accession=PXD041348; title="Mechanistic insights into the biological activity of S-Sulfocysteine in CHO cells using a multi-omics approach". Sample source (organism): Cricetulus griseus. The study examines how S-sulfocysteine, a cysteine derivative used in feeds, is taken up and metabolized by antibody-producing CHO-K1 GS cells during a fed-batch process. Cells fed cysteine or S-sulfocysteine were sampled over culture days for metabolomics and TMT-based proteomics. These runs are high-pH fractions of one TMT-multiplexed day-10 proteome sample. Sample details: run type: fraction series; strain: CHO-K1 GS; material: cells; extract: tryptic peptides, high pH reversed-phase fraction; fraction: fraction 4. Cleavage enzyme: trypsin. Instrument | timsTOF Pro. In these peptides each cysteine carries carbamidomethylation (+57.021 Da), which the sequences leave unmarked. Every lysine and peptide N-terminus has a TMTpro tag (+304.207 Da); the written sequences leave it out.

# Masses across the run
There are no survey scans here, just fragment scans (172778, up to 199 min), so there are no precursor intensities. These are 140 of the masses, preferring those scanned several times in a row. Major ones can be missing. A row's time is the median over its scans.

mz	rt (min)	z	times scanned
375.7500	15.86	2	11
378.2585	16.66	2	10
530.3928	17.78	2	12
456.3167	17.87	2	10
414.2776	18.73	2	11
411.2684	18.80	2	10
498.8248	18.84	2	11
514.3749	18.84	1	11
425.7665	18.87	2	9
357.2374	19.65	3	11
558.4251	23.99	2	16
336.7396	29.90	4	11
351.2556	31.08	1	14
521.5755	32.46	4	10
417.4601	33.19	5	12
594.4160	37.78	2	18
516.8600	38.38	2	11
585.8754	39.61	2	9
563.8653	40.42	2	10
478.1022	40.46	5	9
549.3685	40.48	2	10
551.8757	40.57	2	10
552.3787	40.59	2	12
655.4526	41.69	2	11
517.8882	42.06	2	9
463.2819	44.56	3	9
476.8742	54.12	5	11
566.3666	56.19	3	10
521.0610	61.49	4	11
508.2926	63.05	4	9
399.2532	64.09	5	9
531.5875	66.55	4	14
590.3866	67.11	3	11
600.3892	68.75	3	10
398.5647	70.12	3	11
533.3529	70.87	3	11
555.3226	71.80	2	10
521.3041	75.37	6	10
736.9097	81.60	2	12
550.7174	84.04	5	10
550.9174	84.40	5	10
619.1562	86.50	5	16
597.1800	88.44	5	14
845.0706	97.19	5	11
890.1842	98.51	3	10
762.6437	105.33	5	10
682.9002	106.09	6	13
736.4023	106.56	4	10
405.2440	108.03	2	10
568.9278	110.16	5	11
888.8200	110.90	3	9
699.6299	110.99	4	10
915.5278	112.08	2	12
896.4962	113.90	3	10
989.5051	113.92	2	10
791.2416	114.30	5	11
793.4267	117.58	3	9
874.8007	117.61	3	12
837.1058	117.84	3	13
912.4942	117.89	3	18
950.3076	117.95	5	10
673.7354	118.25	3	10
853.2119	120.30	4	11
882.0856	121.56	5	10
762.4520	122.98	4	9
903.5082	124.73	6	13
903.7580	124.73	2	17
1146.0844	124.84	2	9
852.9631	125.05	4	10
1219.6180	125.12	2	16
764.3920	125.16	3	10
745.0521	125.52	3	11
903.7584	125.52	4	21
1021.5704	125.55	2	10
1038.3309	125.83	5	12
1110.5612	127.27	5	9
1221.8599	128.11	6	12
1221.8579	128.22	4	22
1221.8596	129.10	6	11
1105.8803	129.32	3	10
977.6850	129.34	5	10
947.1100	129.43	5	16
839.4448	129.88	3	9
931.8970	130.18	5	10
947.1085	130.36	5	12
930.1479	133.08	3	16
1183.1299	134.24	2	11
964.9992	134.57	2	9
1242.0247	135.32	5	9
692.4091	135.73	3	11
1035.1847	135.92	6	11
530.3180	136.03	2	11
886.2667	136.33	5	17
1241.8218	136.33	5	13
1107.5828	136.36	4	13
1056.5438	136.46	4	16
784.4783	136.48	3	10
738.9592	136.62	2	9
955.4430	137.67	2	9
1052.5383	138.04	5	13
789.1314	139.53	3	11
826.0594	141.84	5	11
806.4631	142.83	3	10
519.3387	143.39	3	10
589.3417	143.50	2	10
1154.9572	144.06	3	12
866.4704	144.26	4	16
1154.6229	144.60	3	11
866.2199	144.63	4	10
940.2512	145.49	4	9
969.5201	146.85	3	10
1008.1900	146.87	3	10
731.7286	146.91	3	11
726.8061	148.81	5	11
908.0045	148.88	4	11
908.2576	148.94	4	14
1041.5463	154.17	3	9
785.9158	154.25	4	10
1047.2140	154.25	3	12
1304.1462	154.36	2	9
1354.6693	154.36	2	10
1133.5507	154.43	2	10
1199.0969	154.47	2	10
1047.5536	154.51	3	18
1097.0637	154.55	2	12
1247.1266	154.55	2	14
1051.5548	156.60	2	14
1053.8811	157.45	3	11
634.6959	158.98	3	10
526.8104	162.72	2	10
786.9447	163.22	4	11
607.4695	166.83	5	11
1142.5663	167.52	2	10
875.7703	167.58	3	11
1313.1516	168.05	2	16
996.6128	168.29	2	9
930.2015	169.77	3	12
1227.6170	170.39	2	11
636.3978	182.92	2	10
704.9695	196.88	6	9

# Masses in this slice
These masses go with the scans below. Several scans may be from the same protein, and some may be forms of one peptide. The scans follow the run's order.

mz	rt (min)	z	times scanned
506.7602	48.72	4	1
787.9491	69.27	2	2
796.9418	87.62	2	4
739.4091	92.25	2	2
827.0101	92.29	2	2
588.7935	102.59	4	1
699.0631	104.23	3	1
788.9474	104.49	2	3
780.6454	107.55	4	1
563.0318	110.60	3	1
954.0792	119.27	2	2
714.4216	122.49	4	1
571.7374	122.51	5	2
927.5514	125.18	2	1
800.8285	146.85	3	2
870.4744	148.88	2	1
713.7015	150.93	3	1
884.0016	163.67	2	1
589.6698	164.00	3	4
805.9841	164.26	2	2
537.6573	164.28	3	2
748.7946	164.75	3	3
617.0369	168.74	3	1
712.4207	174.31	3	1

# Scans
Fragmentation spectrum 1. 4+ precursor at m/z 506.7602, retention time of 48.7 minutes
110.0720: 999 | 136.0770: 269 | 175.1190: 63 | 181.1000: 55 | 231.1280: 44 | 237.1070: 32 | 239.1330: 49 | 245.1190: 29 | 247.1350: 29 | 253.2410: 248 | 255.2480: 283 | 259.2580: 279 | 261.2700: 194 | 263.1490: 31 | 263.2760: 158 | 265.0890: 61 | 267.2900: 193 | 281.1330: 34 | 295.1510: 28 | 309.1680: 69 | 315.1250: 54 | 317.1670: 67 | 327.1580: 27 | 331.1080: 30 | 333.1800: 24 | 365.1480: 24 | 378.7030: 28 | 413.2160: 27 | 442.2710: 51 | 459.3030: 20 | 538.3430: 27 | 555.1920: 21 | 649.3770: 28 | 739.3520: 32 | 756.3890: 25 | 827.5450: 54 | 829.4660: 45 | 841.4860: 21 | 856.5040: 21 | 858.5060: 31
Possible identities:
- HQADACHAYQIIHR | high
Source protein: Legumain (Lgmn, G3I1H5)
Annotation: 110.0720: imm. H, 136.0770: imm. Y, 175.1190: y1, 295.1510: y2-NH3, 378.7030: b4++, 442.2710: b1, 538.3430: y4, 649.3770: y5-NH3, 756.3890: b4, 829.4660: y6

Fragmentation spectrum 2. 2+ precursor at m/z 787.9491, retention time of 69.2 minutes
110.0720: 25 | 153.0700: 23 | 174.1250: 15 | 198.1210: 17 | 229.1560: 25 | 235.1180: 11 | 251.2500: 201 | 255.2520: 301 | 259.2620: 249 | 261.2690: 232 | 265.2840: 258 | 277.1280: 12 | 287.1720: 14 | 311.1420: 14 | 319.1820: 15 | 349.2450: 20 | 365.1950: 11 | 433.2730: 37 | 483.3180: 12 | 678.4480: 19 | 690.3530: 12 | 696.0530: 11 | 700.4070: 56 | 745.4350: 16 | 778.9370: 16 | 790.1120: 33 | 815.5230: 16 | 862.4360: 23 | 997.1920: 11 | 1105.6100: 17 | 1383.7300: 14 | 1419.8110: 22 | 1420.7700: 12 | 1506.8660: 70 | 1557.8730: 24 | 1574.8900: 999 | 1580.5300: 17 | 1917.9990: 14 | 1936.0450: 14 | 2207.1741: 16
Possible identities:
- QSQNLVGQIQR | low
Source protein: Legumain (Lgmn, G3I1H5), if the peptide is right
Annotation: 433.2730: b1, 700.4070: y6, 778.9370: precursor-H2O++, 1383.7300: b10-NH3, 1574.8900: precursor

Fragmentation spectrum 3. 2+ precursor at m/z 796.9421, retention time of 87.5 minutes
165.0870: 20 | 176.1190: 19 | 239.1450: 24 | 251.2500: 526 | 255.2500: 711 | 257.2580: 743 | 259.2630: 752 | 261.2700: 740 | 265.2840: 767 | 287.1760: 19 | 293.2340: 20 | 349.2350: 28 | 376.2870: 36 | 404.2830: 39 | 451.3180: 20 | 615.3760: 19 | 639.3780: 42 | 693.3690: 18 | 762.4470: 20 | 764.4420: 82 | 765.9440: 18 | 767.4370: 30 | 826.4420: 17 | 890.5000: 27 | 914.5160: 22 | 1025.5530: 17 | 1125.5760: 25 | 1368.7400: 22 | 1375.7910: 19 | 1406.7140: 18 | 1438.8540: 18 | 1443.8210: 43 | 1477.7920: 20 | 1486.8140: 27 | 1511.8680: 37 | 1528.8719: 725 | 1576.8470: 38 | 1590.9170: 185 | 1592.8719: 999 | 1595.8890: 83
Possible identities:
- VM(ox)QFQGMK | high
Source protein: Legumain (Lgmn, G3I1H5)
Annotation: 376.2870: a1, 404.2830: b1, 451.3180: y1, 615.3760: b3-CH4SO, 639.3780: y3, 762.4470: b4-CH4SO, 767.4370: y4, 826.4420: b4, 890.5000: b5-CH4SO, 1592.8719: precursor

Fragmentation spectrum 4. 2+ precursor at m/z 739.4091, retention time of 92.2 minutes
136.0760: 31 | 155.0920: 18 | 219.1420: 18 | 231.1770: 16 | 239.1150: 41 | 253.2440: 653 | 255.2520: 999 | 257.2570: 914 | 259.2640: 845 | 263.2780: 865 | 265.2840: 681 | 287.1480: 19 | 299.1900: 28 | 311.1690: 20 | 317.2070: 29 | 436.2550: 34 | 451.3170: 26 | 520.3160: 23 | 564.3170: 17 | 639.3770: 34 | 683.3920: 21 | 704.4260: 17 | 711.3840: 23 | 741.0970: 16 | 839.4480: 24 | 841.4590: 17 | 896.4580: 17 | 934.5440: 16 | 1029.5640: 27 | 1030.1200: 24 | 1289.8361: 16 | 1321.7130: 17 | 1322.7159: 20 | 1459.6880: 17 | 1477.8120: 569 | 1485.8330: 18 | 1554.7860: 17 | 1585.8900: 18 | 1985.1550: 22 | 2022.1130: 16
Against scan 3, the neutral mass is about 115.07 Da lighter. Shared peaks include scan 3's y1 and y3. Shifted by that mass: scan 3's b4 to 711.3840 (b3 here).
Possible identities:
- MQFQGMK | moderate
Source protein: Legumain (Lgmn, G3I1H5), if the peptide is right
Annotation: 436.2550: b1, 451.3170: y1, 564.3170: b2, 639.3770: y3, 683.3920: a3, 711.3840: b3, 839.4480: b4, 896.4580: b5, 1477.8120: precursor

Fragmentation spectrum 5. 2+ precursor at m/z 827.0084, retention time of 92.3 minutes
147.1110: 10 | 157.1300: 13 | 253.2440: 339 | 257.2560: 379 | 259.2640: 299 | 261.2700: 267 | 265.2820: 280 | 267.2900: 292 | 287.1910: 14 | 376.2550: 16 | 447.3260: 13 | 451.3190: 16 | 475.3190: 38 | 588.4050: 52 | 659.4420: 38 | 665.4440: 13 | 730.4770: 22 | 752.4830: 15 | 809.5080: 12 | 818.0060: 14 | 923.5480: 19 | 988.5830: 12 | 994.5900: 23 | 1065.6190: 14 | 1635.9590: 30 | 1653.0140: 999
Possible identities:
- AVLAANGSTLK | high
Source protein: 3 beta-hydroxysteroid dehydrogenase/Delta 5-->4-isomerase type 1-like (LOC113833198, A0A9J7F522)
Annotation: 376.2550: b1, 447.3260: a2, 451.3190: y1, 475.3190: b2, 588.4050: b3, 659.4420: b4, 665.4440: y3, 730.4770: b5, 752.4830: y4, 809.5080: y5, 818.0060: precursor-H2O++, 923.5480: y6, 988.5830: b8, 994.5900: y7, 1065.6190: y8, 1653.0140: precursor

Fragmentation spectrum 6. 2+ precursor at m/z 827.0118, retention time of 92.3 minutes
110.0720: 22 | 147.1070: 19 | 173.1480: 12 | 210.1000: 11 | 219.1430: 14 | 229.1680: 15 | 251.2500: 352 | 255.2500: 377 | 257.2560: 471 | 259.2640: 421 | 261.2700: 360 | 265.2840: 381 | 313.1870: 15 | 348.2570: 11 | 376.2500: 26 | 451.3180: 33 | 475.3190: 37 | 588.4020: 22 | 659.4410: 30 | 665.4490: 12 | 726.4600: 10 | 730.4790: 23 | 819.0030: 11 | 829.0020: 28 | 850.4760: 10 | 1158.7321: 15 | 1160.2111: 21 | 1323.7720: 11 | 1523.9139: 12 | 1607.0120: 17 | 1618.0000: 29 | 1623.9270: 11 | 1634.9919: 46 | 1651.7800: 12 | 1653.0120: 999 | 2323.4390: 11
The same precursor as scan 5 and at about the same time. Shared peaks include scan 5's b1, b2, b3, b4, b5, y1 and y3.
Possible identities:
- AVLAANGSTLK | high
Source protein: 3 beta-hydroxysteroid dehydrogenase/Delta 5-->4-isomerase type 1-like (LOC113833198, A0A9J7F522)
Annotation: 348.2570: a1, 376.2500: b1, 451.3180: y1, 475.3190: b2, 588.4020: b3, 659.4410: b4, 665.4490: y3, 730.4790: b5, 1653.0120: precursor

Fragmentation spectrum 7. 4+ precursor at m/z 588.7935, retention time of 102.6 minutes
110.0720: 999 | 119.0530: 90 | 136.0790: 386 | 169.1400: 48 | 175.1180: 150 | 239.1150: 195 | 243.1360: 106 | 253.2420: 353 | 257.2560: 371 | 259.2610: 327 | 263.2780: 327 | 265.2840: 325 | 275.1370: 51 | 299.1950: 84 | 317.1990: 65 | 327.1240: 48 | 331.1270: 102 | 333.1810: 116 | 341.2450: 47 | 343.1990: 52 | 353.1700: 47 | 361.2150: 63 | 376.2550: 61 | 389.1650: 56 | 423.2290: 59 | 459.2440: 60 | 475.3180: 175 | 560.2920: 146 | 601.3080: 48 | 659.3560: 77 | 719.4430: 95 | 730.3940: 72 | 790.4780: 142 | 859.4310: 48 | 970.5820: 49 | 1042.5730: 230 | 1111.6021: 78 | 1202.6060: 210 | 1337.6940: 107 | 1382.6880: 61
Possible identities:
- AVLMAHDCYQEAVTHFR | very high
Source protein: Legumain (Lgmn, G3I1H5)
Annotation: 110.0720: imm. H, 175.1180: y1, 239.1150: internal TH, 376.2550: b1, 459.2440: y3, 475.3180: b2, 560.2920: y4, 659.3560: y5, 719.4430: b4, 730.3940: y6, 790.4780: b5, 859.4310: y7, 1042.5730: b7, 1202.6060: b8

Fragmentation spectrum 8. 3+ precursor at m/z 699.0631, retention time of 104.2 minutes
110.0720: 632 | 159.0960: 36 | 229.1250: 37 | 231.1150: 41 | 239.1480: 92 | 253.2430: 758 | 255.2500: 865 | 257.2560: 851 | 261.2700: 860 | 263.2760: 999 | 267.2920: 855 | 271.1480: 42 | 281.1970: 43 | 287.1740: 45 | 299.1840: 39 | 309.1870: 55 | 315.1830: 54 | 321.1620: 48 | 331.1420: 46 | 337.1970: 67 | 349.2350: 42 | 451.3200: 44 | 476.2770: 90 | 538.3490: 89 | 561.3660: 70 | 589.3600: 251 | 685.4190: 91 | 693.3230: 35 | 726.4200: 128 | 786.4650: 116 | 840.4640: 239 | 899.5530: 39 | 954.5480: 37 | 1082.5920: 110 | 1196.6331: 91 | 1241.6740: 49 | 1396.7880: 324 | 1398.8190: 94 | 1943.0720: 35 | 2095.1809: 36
Possible identities:
- NGIHNLENITFSK | very high
Source protein: Proteasome subunit beta (Psmb2, G3H9V0)
Annotation: 110.0720: imm. H, 451.3200: y1, 476.2770: b2, 538.3490: y2, 561.3660: a3, 589.3600: b3, 685.4190: y3, 726.4200: b4, 786.4650: y4, 840.4640: b5, 899.5530: y5, 1082.5920: b7, 1196.6331: b8, 2095.1809: precursor

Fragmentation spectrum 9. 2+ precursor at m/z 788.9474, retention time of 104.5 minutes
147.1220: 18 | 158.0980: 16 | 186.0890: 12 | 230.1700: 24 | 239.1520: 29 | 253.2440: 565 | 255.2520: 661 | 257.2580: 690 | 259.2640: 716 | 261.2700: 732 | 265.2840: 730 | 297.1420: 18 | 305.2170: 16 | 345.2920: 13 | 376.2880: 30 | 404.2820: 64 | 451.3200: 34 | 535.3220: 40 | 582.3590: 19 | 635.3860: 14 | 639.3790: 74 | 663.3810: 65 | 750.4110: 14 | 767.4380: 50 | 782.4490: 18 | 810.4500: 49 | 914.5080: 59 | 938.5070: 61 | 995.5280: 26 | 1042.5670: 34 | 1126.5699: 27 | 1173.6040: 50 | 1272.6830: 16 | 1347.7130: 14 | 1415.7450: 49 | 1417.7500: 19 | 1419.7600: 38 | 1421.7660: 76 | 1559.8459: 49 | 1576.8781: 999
Against scan 3, the neutral mass is about 15.99 Da lighter. The peaks in common include scan 3's b1, y1, y3 and y4. Shifted by that mass: scan 3's b4 to 810.4500.
Possible identities:
- VMQFQGMK | high
Source protein: Legumain (Lgmn, G3I1H5)
Annotation: 376.2880: a1, 404.2820: b1, 451.3200: y1, 535.3220: b2, 582.3590: y2, 635.3860: a3, 639.3790: y3, 663.3810: b3, 750.4110: y4-NH3, 767.4380: y4, 782.4490: a4, 810.4500: b4, 914.5080: y5, 938.5070: b5, 995.5280: b6, 1042.5670: y6, 1126.5699: b7, 1173.6040: y7, 1576.8781: precursor

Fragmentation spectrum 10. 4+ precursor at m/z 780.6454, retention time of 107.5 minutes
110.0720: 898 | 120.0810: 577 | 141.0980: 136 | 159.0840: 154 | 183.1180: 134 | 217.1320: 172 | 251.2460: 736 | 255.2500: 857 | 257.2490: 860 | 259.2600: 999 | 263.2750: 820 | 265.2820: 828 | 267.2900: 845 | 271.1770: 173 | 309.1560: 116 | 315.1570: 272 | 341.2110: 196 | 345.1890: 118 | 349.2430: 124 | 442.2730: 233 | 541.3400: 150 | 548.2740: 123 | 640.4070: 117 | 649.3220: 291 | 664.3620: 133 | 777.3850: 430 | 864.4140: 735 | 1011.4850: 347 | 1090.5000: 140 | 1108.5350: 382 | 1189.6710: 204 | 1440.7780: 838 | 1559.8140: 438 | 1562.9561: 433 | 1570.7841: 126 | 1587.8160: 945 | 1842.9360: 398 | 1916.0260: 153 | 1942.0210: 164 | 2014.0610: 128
Possible identities: not identified
Part of the spectrum fits: HVVFTAETHNFPTGVAPFSGATTGTGGR, charge 4, m/z 780.90; its peaks: 541.3400: b2, 640.4070: b3, 649.3220: y7, 777.3850: y9, 864.4140: y10, 1011.4850: y11, 1108.5350: y12, 1587.8160: b11, 1842.9360: b14, 1942.0210: b15

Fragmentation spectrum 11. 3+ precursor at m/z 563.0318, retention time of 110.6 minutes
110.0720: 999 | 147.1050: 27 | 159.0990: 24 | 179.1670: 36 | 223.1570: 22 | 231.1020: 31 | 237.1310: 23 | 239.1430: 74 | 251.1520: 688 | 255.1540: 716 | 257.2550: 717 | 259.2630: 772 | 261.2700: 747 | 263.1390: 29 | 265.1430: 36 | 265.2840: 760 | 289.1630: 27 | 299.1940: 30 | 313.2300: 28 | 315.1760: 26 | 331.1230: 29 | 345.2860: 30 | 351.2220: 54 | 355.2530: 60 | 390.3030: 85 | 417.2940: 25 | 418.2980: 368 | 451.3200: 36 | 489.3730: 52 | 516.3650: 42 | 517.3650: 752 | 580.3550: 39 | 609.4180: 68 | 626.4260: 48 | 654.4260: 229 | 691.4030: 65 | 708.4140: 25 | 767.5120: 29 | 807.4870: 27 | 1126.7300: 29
Possible identities:
- IVHLLVQEK | very high
Source protein: 3 beta-hydroxysteroid dehydrogenase/Delta 5-->4-isomerase type 1-like (LOC113833198, A0A9J7F522)
Annotation: 110.0720: imm. H, 390.3030: a1, 418.2980: b1, 451.3200: y1, 489.3730: a2, 517.3650: b2, 580.3550: y2, 626.4260: a3, 654.4260: b3, 691.4030: y3-NH3, 708.4140: y3, 767.5120: b4, 807.4870: y4

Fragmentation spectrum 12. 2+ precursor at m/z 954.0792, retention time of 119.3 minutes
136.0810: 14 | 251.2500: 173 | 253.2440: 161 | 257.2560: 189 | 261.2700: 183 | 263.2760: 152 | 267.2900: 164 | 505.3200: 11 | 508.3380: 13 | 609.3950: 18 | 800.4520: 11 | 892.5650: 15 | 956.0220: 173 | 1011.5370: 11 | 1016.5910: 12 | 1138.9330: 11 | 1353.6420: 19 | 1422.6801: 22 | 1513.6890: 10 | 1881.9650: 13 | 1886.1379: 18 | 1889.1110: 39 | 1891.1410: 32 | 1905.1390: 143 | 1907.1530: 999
Possible identities:
- ALQNNGILGITGK | high
Source protein: 3 beta-hydroxysteroid dehydrogenase/Delta 5-->4-isomerase type 1-like (LOC113833198, A0A9J7F522)
Annotation: 508.3380: y2, 609.3950: y3, 892.5650: y6, 1907.1530: precursor

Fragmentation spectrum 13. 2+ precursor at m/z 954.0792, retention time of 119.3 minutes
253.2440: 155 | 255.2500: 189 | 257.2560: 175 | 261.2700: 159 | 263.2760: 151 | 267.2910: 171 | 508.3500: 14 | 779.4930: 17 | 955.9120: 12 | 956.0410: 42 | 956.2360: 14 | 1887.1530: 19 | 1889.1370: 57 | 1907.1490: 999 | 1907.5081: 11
Possible identities:
- ALQNNGILGITGK | low
Source protein: 3 beta-hydroxysteroid dehydrogenase/Delta 5-->4-isomerase type 1-like (LOC113833198, A0A9J7F522), if the peptide is right
Annotation: 508.3500: y2, 779.4930: y5, 1907.1490: precursor

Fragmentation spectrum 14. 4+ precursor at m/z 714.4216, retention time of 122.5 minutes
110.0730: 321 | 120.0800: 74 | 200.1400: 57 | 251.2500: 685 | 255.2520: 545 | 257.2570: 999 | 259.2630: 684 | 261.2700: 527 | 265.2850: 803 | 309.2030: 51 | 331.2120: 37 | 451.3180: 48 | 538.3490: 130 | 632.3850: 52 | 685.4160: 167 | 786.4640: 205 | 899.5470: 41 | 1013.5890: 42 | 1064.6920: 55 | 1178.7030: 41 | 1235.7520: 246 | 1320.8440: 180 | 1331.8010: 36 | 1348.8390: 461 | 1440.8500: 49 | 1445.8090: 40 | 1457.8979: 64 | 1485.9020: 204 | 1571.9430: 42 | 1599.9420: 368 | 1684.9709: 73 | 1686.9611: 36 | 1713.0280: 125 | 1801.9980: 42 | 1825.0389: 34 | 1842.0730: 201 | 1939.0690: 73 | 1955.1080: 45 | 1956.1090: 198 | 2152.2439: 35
Compared with scan 8, this peptide measures about 759.49 Da heavier. Shared peaks include scan 8's y1, y2, y3, y4 and y5. Shifted by that mass: scan 8's b2 to 1235.7520 (b6 here), b3 to 1348.8390 (b7 here), b4 to 1485.9020 (b8 here), b5 to 1599.9420 (b9 here), b7 to 1842.0730 (b11 here).
Possible identities:
- VIDKNGIHNLENITFSK | very high
Source protein: Proteasome subunit beta (Psmb2, G3H9V0)
Annotation: 110.0730: imm. H, 120.0800: imm. F, 451.3180: y1, 538.3490: y2, 632.3850: b3, 685.4160: y3, 786.4640: y4, 899.5470: y5, 1013.5890: y6, 1064.6920: b4, 1235.7520: b6, 1320.8440: a7, 1331.8010: b7-NH3, 1348.8390: b7, 1457.8979: a8, 1485.9020: b8, 1571.9430: a9, 1599.9420: b9, 1713.0280: b10, 1825.0389: b11-NH3, 1842.0730: b11, 1939.0690: b12-NH3, 1956.1090: b12, 2152.2439: b14-H2O

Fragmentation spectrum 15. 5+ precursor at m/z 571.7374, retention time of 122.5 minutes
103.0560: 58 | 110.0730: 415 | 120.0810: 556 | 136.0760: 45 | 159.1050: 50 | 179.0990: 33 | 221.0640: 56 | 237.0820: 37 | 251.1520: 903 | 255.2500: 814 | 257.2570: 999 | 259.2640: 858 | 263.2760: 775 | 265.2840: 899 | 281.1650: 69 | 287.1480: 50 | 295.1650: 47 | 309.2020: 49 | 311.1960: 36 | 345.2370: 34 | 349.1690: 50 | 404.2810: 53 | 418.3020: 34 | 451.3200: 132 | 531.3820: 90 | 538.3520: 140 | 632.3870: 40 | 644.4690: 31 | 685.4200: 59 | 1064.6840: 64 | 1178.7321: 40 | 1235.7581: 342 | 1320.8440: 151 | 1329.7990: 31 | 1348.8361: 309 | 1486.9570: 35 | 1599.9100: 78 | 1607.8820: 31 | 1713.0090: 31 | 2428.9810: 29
Same neutral mass as scan 14, at another charge and at about the same time. Recurring here: that scan's b4, b6, b7, b9, b10, y1, y2 and y3.
Possible identities:
- VIDKNGIHNLENITFSK | very high
Source protein: Proteasome subunit beta (Psmb2, G3H9V0)
Annotation: 110.0730: imm. H, 120.0810: imm. F, 404.2810: b1, 451.3200: y1, 538.3520: y2, 632.3870: b3, 685.4200: y3, 1064.6840: b4, 1178.7321: b5, 1235.7581: b6, 1320.8440: a7, 1348.8361: b7, 1599.9100: b9, 1713.0090: b10

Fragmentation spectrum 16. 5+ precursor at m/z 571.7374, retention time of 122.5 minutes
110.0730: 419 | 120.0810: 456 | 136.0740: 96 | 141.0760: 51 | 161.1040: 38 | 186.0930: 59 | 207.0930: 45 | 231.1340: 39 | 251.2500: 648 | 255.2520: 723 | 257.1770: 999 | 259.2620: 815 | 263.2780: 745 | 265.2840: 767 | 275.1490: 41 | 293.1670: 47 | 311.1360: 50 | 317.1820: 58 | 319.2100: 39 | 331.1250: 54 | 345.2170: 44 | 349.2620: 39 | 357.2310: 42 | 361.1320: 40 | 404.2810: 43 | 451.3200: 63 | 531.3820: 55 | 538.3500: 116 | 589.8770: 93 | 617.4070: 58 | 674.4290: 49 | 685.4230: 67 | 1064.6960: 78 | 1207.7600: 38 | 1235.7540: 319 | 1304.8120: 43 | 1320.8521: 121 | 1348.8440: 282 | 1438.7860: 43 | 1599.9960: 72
Same precursor as scan 15 and at about the same time. Shared peaks include that scan's b1, b4, b6, b7, y1, y2 and y3.
Possible identities:
- VIDKNGIHNLENITFSK | very high
Source protein: Proteasome subunit beta (Psmb2, G3H9V0)
Annotation: 110.0730: imm. H, 120.0810: imm. F, 404.2810: b1, 451.3200: y1, 538.3500: y2, 589.8770: b5++, 685.4230: y3, 1064.6960: b4, 1207.7600: a6, 1235.7540: b6, 1320.8521: a7, 1348.8440: b7

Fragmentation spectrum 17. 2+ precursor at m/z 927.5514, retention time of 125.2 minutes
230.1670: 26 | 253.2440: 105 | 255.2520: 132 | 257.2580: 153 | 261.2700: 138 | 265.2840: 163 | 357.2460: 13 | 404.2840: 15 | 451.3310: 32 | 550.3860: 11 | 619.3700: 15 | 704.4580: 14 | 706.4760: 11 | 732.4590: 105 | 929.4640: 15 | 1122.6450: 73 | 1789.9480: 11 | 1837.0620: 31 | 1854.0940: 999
Possible identities:
- VNTIPGFDGVVK | high
Source protein: Propionyl-CoA carboxylase alpha chain, mitochondrial (I79_009813, G3HGS2)
Annotation: 404.2840: b1, 550.3860: y2, 619.3700: b3, 704.4580: a4, 706.4760: y4, 732.4590: b4, 1122.6450: y8, 1854.0940: precursor

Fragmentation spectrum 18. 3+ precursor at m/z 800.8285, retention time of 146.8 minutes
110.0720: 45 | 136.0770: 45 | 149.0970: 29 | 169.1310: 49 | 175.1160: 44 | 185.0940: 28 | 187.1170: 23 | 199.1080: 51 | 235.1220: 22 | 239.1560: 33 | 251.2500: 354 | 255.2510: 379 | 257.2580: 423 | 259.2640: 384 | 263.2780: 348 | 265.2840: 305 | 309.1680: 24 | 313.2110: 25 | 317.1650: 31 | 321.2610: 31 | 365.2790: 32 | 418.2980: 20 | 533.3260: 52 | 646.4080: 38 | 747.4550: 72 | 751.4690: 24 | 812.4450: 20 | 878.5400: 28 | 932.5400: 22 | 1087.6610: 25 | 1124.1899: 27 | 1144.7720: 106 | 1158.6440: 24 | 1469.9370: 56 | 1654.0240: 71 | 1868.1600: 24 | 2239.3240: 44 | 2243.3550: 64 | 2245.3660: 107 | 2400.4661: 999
Possible identities:
- LDLTPSPEVPLTILKR | high
Source protein: Legumain (Lgmn, G3I1H5)
Annotation: 175.1160: y1, 418.2980: b1, 533.3260: b2, 646.4080: b3, 747.4550: b4, 1144.7720: y7, 1469.9370: y10, 1654.0240: y12, 1868.1600: y14, 2400.4661: precursor

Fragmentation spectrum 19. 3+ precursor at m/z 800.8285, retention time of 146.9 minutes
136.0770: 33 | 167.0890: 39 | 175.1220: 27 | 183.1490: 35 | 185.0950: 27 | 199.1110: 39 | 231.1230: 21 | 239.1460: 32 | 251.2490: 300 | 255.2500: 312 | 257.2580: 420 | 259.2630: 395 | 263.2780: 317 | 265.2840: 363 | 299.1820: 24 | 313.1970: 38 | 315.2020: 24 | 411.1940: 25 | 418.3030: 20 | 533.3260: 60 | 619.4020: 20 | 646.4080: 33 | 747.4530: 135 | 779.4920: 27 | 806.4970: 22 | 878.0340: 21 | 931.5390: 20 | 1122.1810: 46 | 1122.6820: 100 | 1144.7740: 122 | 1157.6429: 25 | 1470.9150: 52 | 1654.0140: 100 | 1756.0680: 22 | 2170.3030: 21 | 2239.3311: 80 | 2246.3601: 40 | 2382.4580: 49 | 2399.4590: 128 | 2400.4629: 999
Same precursor as scan 18 and at about the same time. Shared peaks include that scan's b1, b2, b3, b4, y1, y7 and y12.
Possible identities:
- LDLTPSPEVPLTILKR | high
Source protein: Legumain (Lgmn, G3I1H5)
Annotation: 175.1220: y1, 418.3030: b1, 533.3260: b2, 646.4080: b3, 747.4530: b4, 878.0340: y13++, 931.5390: b6, 1144.7740: y7, 1157.6429: b8, 1654.0140: y12, 2400.4629: precursor

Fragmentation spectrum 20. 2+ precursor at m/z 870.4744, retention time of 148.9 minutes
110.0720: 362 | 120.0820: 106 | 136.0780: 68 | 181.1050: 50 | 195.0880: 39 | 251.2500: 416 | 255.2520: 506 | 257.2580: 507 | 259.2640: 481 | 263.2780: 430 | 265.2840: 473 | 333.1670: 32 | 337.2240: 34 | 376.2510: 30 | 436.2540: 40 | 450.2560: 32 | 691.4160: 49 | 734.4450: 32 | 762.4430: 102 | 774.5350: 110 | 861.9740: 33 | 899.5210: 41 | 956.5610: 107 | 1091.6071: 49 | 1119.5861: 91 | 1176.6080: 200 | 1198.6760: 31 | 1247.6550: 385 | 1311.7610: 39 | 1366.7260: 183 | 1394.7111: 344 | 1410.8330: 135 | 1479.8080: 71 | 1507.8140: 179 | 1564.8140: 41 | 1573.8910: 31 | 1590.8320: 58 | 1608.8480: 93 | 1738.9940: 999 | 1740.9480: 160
Possible identities:
- APFAAHGYGAFLTL | very high
Source protein: Proteasome subunit beta (Psmb2, G3H9V0)
Annotation: 110.0720: imm. H, 120.0820: imm. F, 136.0780: imm. Y, 376.2510: b1, 691.4160: b4, 762.4430: b5, 861.9740: precursor-NH3++, 899.5210: b6, 1119.5861: b8, 1176.6080: b9, 1247.6550: b10, 1366.7260: a11, 1394.7111: b11, 1479.8080: a12, 1507.8140: b12, 1590.8320: b13-H2O, 1608.8480: b13

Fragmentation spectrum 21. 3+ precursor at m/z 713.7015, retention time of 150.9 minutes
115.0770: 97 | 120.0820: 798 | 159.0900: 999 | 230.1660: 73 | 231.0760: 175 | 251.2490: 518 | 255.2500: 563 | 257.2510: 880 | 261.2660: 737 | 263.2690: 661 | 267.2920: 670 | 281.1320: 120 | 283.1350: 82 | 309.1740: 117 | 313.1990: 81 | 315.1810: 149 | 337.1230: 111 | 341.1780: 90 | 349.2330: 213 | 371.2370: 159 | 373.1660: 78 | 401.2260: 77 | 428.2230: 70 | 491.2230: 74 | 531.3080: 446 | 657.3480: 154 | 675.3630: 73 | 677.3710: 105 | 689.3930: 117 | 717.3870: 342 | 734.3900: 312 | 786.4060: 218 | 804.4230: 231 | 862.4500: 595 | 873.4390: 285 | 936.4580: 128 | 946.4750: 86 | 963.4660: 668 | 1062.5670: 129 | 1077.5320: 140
Possible identities:
- PEWSCLVTGAGGFLGQR | high
Source protein: 3 beta-hydroxysteroid dehydrogenase/Delta 5-->4-isomerase type 1-like (LOC113833198, A0A9J7F522)
Annotation: 120.0820: imm. F, 159.0900: imm. W, 531.3080: b2, 677.3710: y6, 689.3930: a3, 717.3870: b3, 734.3900: y7, 786.4060: b4-H2O, 804.4230: b4, 862.4500: y9, 946.4750: y10-NH3, 1062.5670: y11, 1077.5320: b6

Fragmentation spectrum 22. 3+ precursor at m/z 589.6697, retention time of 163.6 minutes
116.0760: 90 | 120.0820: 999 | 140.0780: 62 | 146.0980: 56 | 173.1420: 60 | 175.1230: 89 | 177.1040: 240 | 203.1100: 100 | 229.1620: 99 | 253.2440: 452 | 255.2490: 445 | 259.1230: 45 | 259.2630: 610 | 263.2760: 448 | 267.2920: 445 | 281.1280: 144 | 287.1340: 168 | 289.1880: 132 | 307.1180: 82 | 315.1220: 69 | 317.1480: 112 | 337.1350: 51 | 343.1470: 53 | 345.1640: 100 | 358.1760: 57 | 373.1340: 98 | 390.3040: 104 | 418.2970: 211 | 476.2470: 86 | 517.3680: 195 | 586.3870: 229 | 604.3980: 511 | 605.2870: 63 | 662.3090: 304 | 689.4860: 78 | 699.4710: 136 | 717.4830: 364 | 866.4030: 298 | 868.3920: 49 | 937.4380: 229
Possible identities:
- IVSLLAGFGETAER | very high
Source protein: Legumain (Lgmn, G3I1H5)
Annotation: 120.0820: imm. F, 287.1340: y2-NH3, 358.1760: y3-NH3, 390.3040: a1, 418.2970: b1, 476.2470: y4, 517.3680: b2, 586.3870: b3-H2O, 604.3980: b3, 605.2870: y5, 662.3090: y6, 689.4860: a4, 699.4710: b4-H2O, 717.4830: b4, 866.4030: y8, 937.4380: y9

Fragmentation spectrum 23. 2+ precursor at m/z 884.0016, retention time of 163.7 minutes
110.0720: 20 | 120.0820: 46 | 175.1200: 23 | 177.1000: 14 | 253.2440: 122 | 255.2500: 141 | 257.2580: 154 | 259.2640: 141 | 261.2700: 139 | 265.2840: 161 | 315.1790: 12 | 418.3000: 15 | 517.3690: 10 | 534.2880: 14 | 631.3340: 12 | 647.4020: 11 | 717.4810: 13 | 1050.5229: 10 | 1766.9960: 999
The same neutral mass as scan 22, at another charge and at about the same time. The peaks in common include scan 22's b1, b2 and b4.
Possible identities:
- IVSLLAGFGETAER | high
Source protein: Legumain (Lgmn, G3I1H5)
Annotation: 120.0820: imm. F, 175.1200: y1, 418.3000: b1, 517.3690: b2, 717.4810: b4, 1050.5229: y10, 1766.9960: precursor

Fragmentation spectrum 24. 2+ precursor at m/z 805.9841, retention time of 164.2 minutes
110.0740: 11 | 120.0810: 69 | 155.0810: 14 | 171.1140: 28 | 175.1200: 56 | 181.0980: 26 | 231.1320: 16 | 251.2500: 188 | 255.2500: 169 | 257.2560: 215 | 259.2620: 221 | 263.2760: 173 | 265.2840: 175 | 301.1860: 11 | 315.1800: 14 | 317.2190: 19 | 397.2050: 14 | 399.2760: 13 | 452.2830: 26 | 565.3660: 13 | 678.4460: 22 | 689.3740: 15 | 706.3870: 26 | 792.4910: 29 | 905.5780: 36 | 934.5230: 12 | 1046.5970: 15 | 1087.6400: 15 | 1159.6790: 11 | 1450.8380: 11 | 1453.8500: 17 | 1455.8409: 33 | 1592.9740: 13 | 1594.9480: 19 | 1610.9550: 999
Possible identities:
- FILNLPTFSVR | high
Source protein: Proteasome subunit beta (Psmb2, G3H9V0)
Annotation: 120.0810: imm. F, 175.1200: y1, 452.2830: b1, 565.3660: b2, 678.4460: b3, 706.3870: y6, 792.4910: b4, 905.5780: b5, 1046.5970: y9, 1159.6790: y10, 1610.9550: precursor

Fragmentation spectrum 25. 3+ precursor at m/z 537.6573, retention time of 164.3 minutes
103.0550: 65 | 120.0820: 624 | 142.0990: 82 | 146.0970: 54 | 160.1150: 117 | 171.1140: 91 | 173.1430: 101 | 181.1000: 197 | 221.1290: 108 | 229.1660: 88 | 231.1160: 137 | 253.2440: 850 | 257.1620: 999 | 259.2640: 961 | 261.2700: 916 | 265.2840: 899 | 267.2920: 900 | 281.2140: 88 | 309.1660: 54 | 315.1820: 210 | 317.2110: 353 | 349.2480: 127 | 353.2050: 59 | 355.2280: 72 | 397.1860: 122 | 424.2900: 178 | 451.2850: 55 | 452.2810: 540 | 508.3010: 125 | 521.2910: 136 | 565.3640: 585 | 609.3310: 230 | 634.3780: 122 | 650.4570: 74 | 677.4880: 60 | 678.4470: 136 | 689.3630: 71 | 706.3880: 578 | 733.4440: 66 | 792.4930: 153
Same neutral mass as scan 24, in a different charge state and at about the same time. The peaks in common include scan 24's b1, b2, b3, b4 and y6.
Possible identities:
- FILNLPTFSVR | very high
Source protein: Proteasome subunit beta (Psmb2, G3H9V0)
Annotation: 120.0820: imm. F, 257.1620: y2-NH3, 424.2900: a1, 452.2810: b1, 565.3640: b2, 609.3310: y5, 650.4570: a3, 678.4470: b3, 689.3630: y6-NH3, 706.3880: y6, 792.4930: b4

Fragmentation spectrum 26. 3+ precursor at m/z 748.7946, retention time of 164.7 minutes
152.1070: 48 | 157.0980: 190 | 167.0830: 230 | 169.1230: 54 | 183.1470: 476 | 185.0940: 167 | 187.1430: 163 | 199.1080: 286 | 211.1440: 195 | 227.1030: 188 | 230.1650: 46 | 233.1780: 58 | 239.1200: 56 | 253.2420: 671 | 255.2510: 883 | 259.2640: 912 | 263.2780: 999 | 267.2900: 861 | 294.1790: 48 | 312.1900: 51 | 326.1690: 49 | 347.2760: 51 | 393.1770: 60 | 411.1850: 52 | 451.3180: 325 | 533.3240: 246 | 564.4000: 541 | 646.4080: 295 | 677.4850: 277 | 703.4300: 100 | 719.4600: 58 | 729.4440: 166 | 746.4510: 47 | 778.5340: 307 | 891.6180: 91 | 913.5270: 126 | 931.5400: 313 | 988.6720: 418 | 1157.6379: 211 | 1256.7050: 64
Compared with scan 18, this peptide measures about 156.10 Da lighter. Shared peaks include that scan's b2 and b3. Moved by the same mass: scan 18's y7 to 988.6720 (y6 here).
Possible identities:
- LDLTPSPEVPLTILK | very high
Source protein: Legumain (Lgmn, G3I1H5)
Annotation: 294.1790: internal LTP-H2O, 312.1900: internal LTP, 326.1690: internal PEV, 411.1850: internal PSPE, 451.3180: y1, 533.3240: b2, 564.4000: y2, 646.4080: b3, 677.4850: y3, 729.4440: b4-H2O, 778.5340: y4, 891.6180: y5, 913.5270: b6-H2O, 931.5400: b6, 988.6720: y6, 1157.6379: b8, 1256.7050: b9

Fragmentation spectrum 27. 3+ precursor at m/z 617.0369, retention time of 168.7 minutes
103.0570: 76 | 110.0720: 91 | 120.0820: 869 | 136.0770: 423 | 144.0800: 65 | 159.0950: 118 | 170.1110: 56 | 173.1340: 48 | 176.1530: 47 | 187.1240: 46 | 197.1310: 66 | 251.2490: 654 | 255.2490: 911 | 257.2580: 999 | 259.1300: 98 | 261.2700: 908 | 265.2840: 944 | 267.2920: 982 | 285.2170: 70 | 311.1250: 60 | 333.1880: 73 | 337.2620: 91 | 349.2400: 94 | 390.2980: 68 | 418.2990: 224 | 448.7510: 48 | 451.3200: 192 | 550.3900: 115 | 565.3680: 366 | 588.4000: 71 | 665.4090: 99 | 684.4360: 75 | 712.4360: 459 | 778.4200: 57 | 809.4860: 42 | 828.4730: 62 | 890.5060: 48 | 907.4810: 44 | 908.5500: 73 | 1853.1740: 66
Possible identities:
- LFFPVIYDVK | high
Source protein: poly(A)-specific ribonuclease (Cnot7, A0A061IJ57)
Annotation: 120.0820: imm. F, 136.0770: imm. Y, 390.2980: a1, 418.2990: b1, 451.3200: y1, 550.3900: y2, 565.3680: b2, 665.4090: y3, 684.4360: a3, 712.4360: b3, 809.4860: b4, 828.4730: y4, 908.5500: b5

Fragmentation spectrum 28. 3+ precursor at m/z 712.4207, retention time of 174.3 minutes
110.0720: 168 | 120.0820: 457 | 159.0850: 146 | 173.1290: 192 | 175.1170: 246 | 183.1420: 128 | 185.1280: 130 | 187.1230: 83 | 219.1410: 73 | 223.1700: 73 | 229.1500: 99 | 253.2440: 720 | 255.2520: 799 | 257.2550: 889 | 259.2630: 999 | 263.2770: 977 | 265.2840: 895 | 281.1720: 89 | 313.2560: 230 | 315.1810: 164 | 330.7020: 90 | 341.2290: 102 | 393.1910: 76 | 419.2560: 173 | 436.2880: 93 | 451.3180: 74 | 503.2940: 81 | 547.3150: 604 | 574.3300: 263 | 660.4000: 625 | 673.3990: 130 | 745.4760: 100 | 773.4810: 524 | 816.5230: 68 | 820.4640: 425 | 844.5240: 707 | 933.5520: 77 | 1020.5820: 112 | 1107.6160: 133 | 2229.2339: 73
Possible identities:
- NQLLAIASSLFVASQLR | very high
Source protein: Propionyl-CoA carboxylase alpha chain, mitochondrial (I79_009813, G3HGS2)
Annotation: 120.0820: imm. F, 175.1170: y1, 419.2560: b1, 503.2940: y4, 547.3150: b2, 574.3300: y5, 660.4000: b3, 673.3990: y6, 773.4810: b4, 816.5230: a5, 820.4640: y7, 844.5240: b5, 933.5520: y8, 1020.5820: y9, 1107.6160: y10

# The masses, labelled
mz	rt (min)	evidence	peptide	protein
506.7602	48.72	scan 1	HQADACHAYQIIHR	Lgmn
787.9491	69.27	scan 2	QSQNLVGQIQR (uncertain)	Lgmn, if the peptide is right
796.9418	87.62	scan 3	VM(ox)QFQGMK	Lgmn
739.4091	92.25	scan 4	MQFQGMK (uncertain)	Lgmn, if the peptide is right
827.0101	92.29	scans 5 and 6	AVLAANGSTLK	3 beta-hydroxysteroid dehydrogenase/Delta 5-->4-isomerase type 1-like (A0A9J7F522)
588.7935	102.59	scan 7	AVLMAHDCYQEAVTHFR	Lgmn
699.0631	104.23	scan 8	NGIHNLENITFSK	Psmb2
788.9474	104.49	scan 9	VMQFQGMK	Lgmn
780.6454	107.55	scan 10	not assigned	-
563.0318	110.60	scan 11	IVHLLVQEK	3 beta-hydroxysteroid dehydrogenase/Delta 5-->4-isomerase type 1-like (A0A9J7F522)
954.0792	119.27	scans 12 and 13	ALQNNGILGITGK	3 beta-hydroxysteroid dehydrogenase/Delta 5-->4-isomerase type 1-like (A0A9J7F522)
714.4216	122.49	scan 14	VIDKNGIHNLENITFSK	Psmb2
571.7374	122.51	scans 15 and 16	VIDKNGIHNLENITFSK	Psmb2
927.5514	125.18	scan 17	VNTIPGFDGVVK	Propionyl-CoA carboxylase alpha chain, mitochondrial (G3HGS2)
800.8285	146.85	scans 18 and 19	LDLTPSPEVPLTILKR	Lgmn
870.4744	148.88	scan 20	APFAAHGYGAFLTL	Psmb2
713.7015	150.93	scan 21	PEWSCLVTGAGGFLGQR	3 beta-hydroxysteroid dehydrogenase/Delta 5-->4-isomerase type 1-like (A0A9J7F522)
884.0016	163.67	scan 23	IVSLLAGFGETAER	Lgmn
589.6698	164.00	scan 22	IVSLLAGFGETAER	Lgmn
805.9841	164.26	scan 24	FILNLPTFSVR	Psmb2
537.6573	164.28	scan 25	FILNLPTFSVR	Psmb2
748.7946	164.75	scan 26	LDLTPSPEVPLTILK	Lgmn
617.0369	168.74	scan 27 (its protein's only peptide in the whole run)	LFFPVIYDVK	Cnot7 (rests on one peptide)
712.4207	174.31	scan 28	NQLLAIASSLFVASQLR	Propionyl-CoA carboxylase alpha chain, mitochondrial (G3HGS2)

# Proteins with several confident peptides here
- Scans 1, 3, 7, 9, 18, 19, 22, 23 and 26: 6 peptides of Legumain (Lgmn, G3I1H5). These scans cover residues 50-63, 285-292, 307-322, 357-370 and 376-392 of its 438 residues. Scans 2 and 4 may belong here too.
- Scans 5, 6, 11, 12 and 21: 4 peptides of 3 beta-hydroxysteroid dehydrogenase/Delta 5-->4-isomerase type 1-like (LOC113833198, A0A9J7F522). These scans cover residues 2-27, 165-175 and 205-217 of its 373 residues. Scan 13 may belong here too.
- Scans 8, 14, 15, 16, 20, 24 and 25: 4 peptides of Proteasome subunit beta (Psmb2, G3H9V0). These scans cover residues 127-140 and 171-198 of its 201 residues.
- Scans 17 and 28: 2 peptides of Propionyl-CoA carboxylase alpha chain, mitochondrial (I79_009813, G3HGS2). These scans cover residues 333-344 and 667-683 of its 869 residues.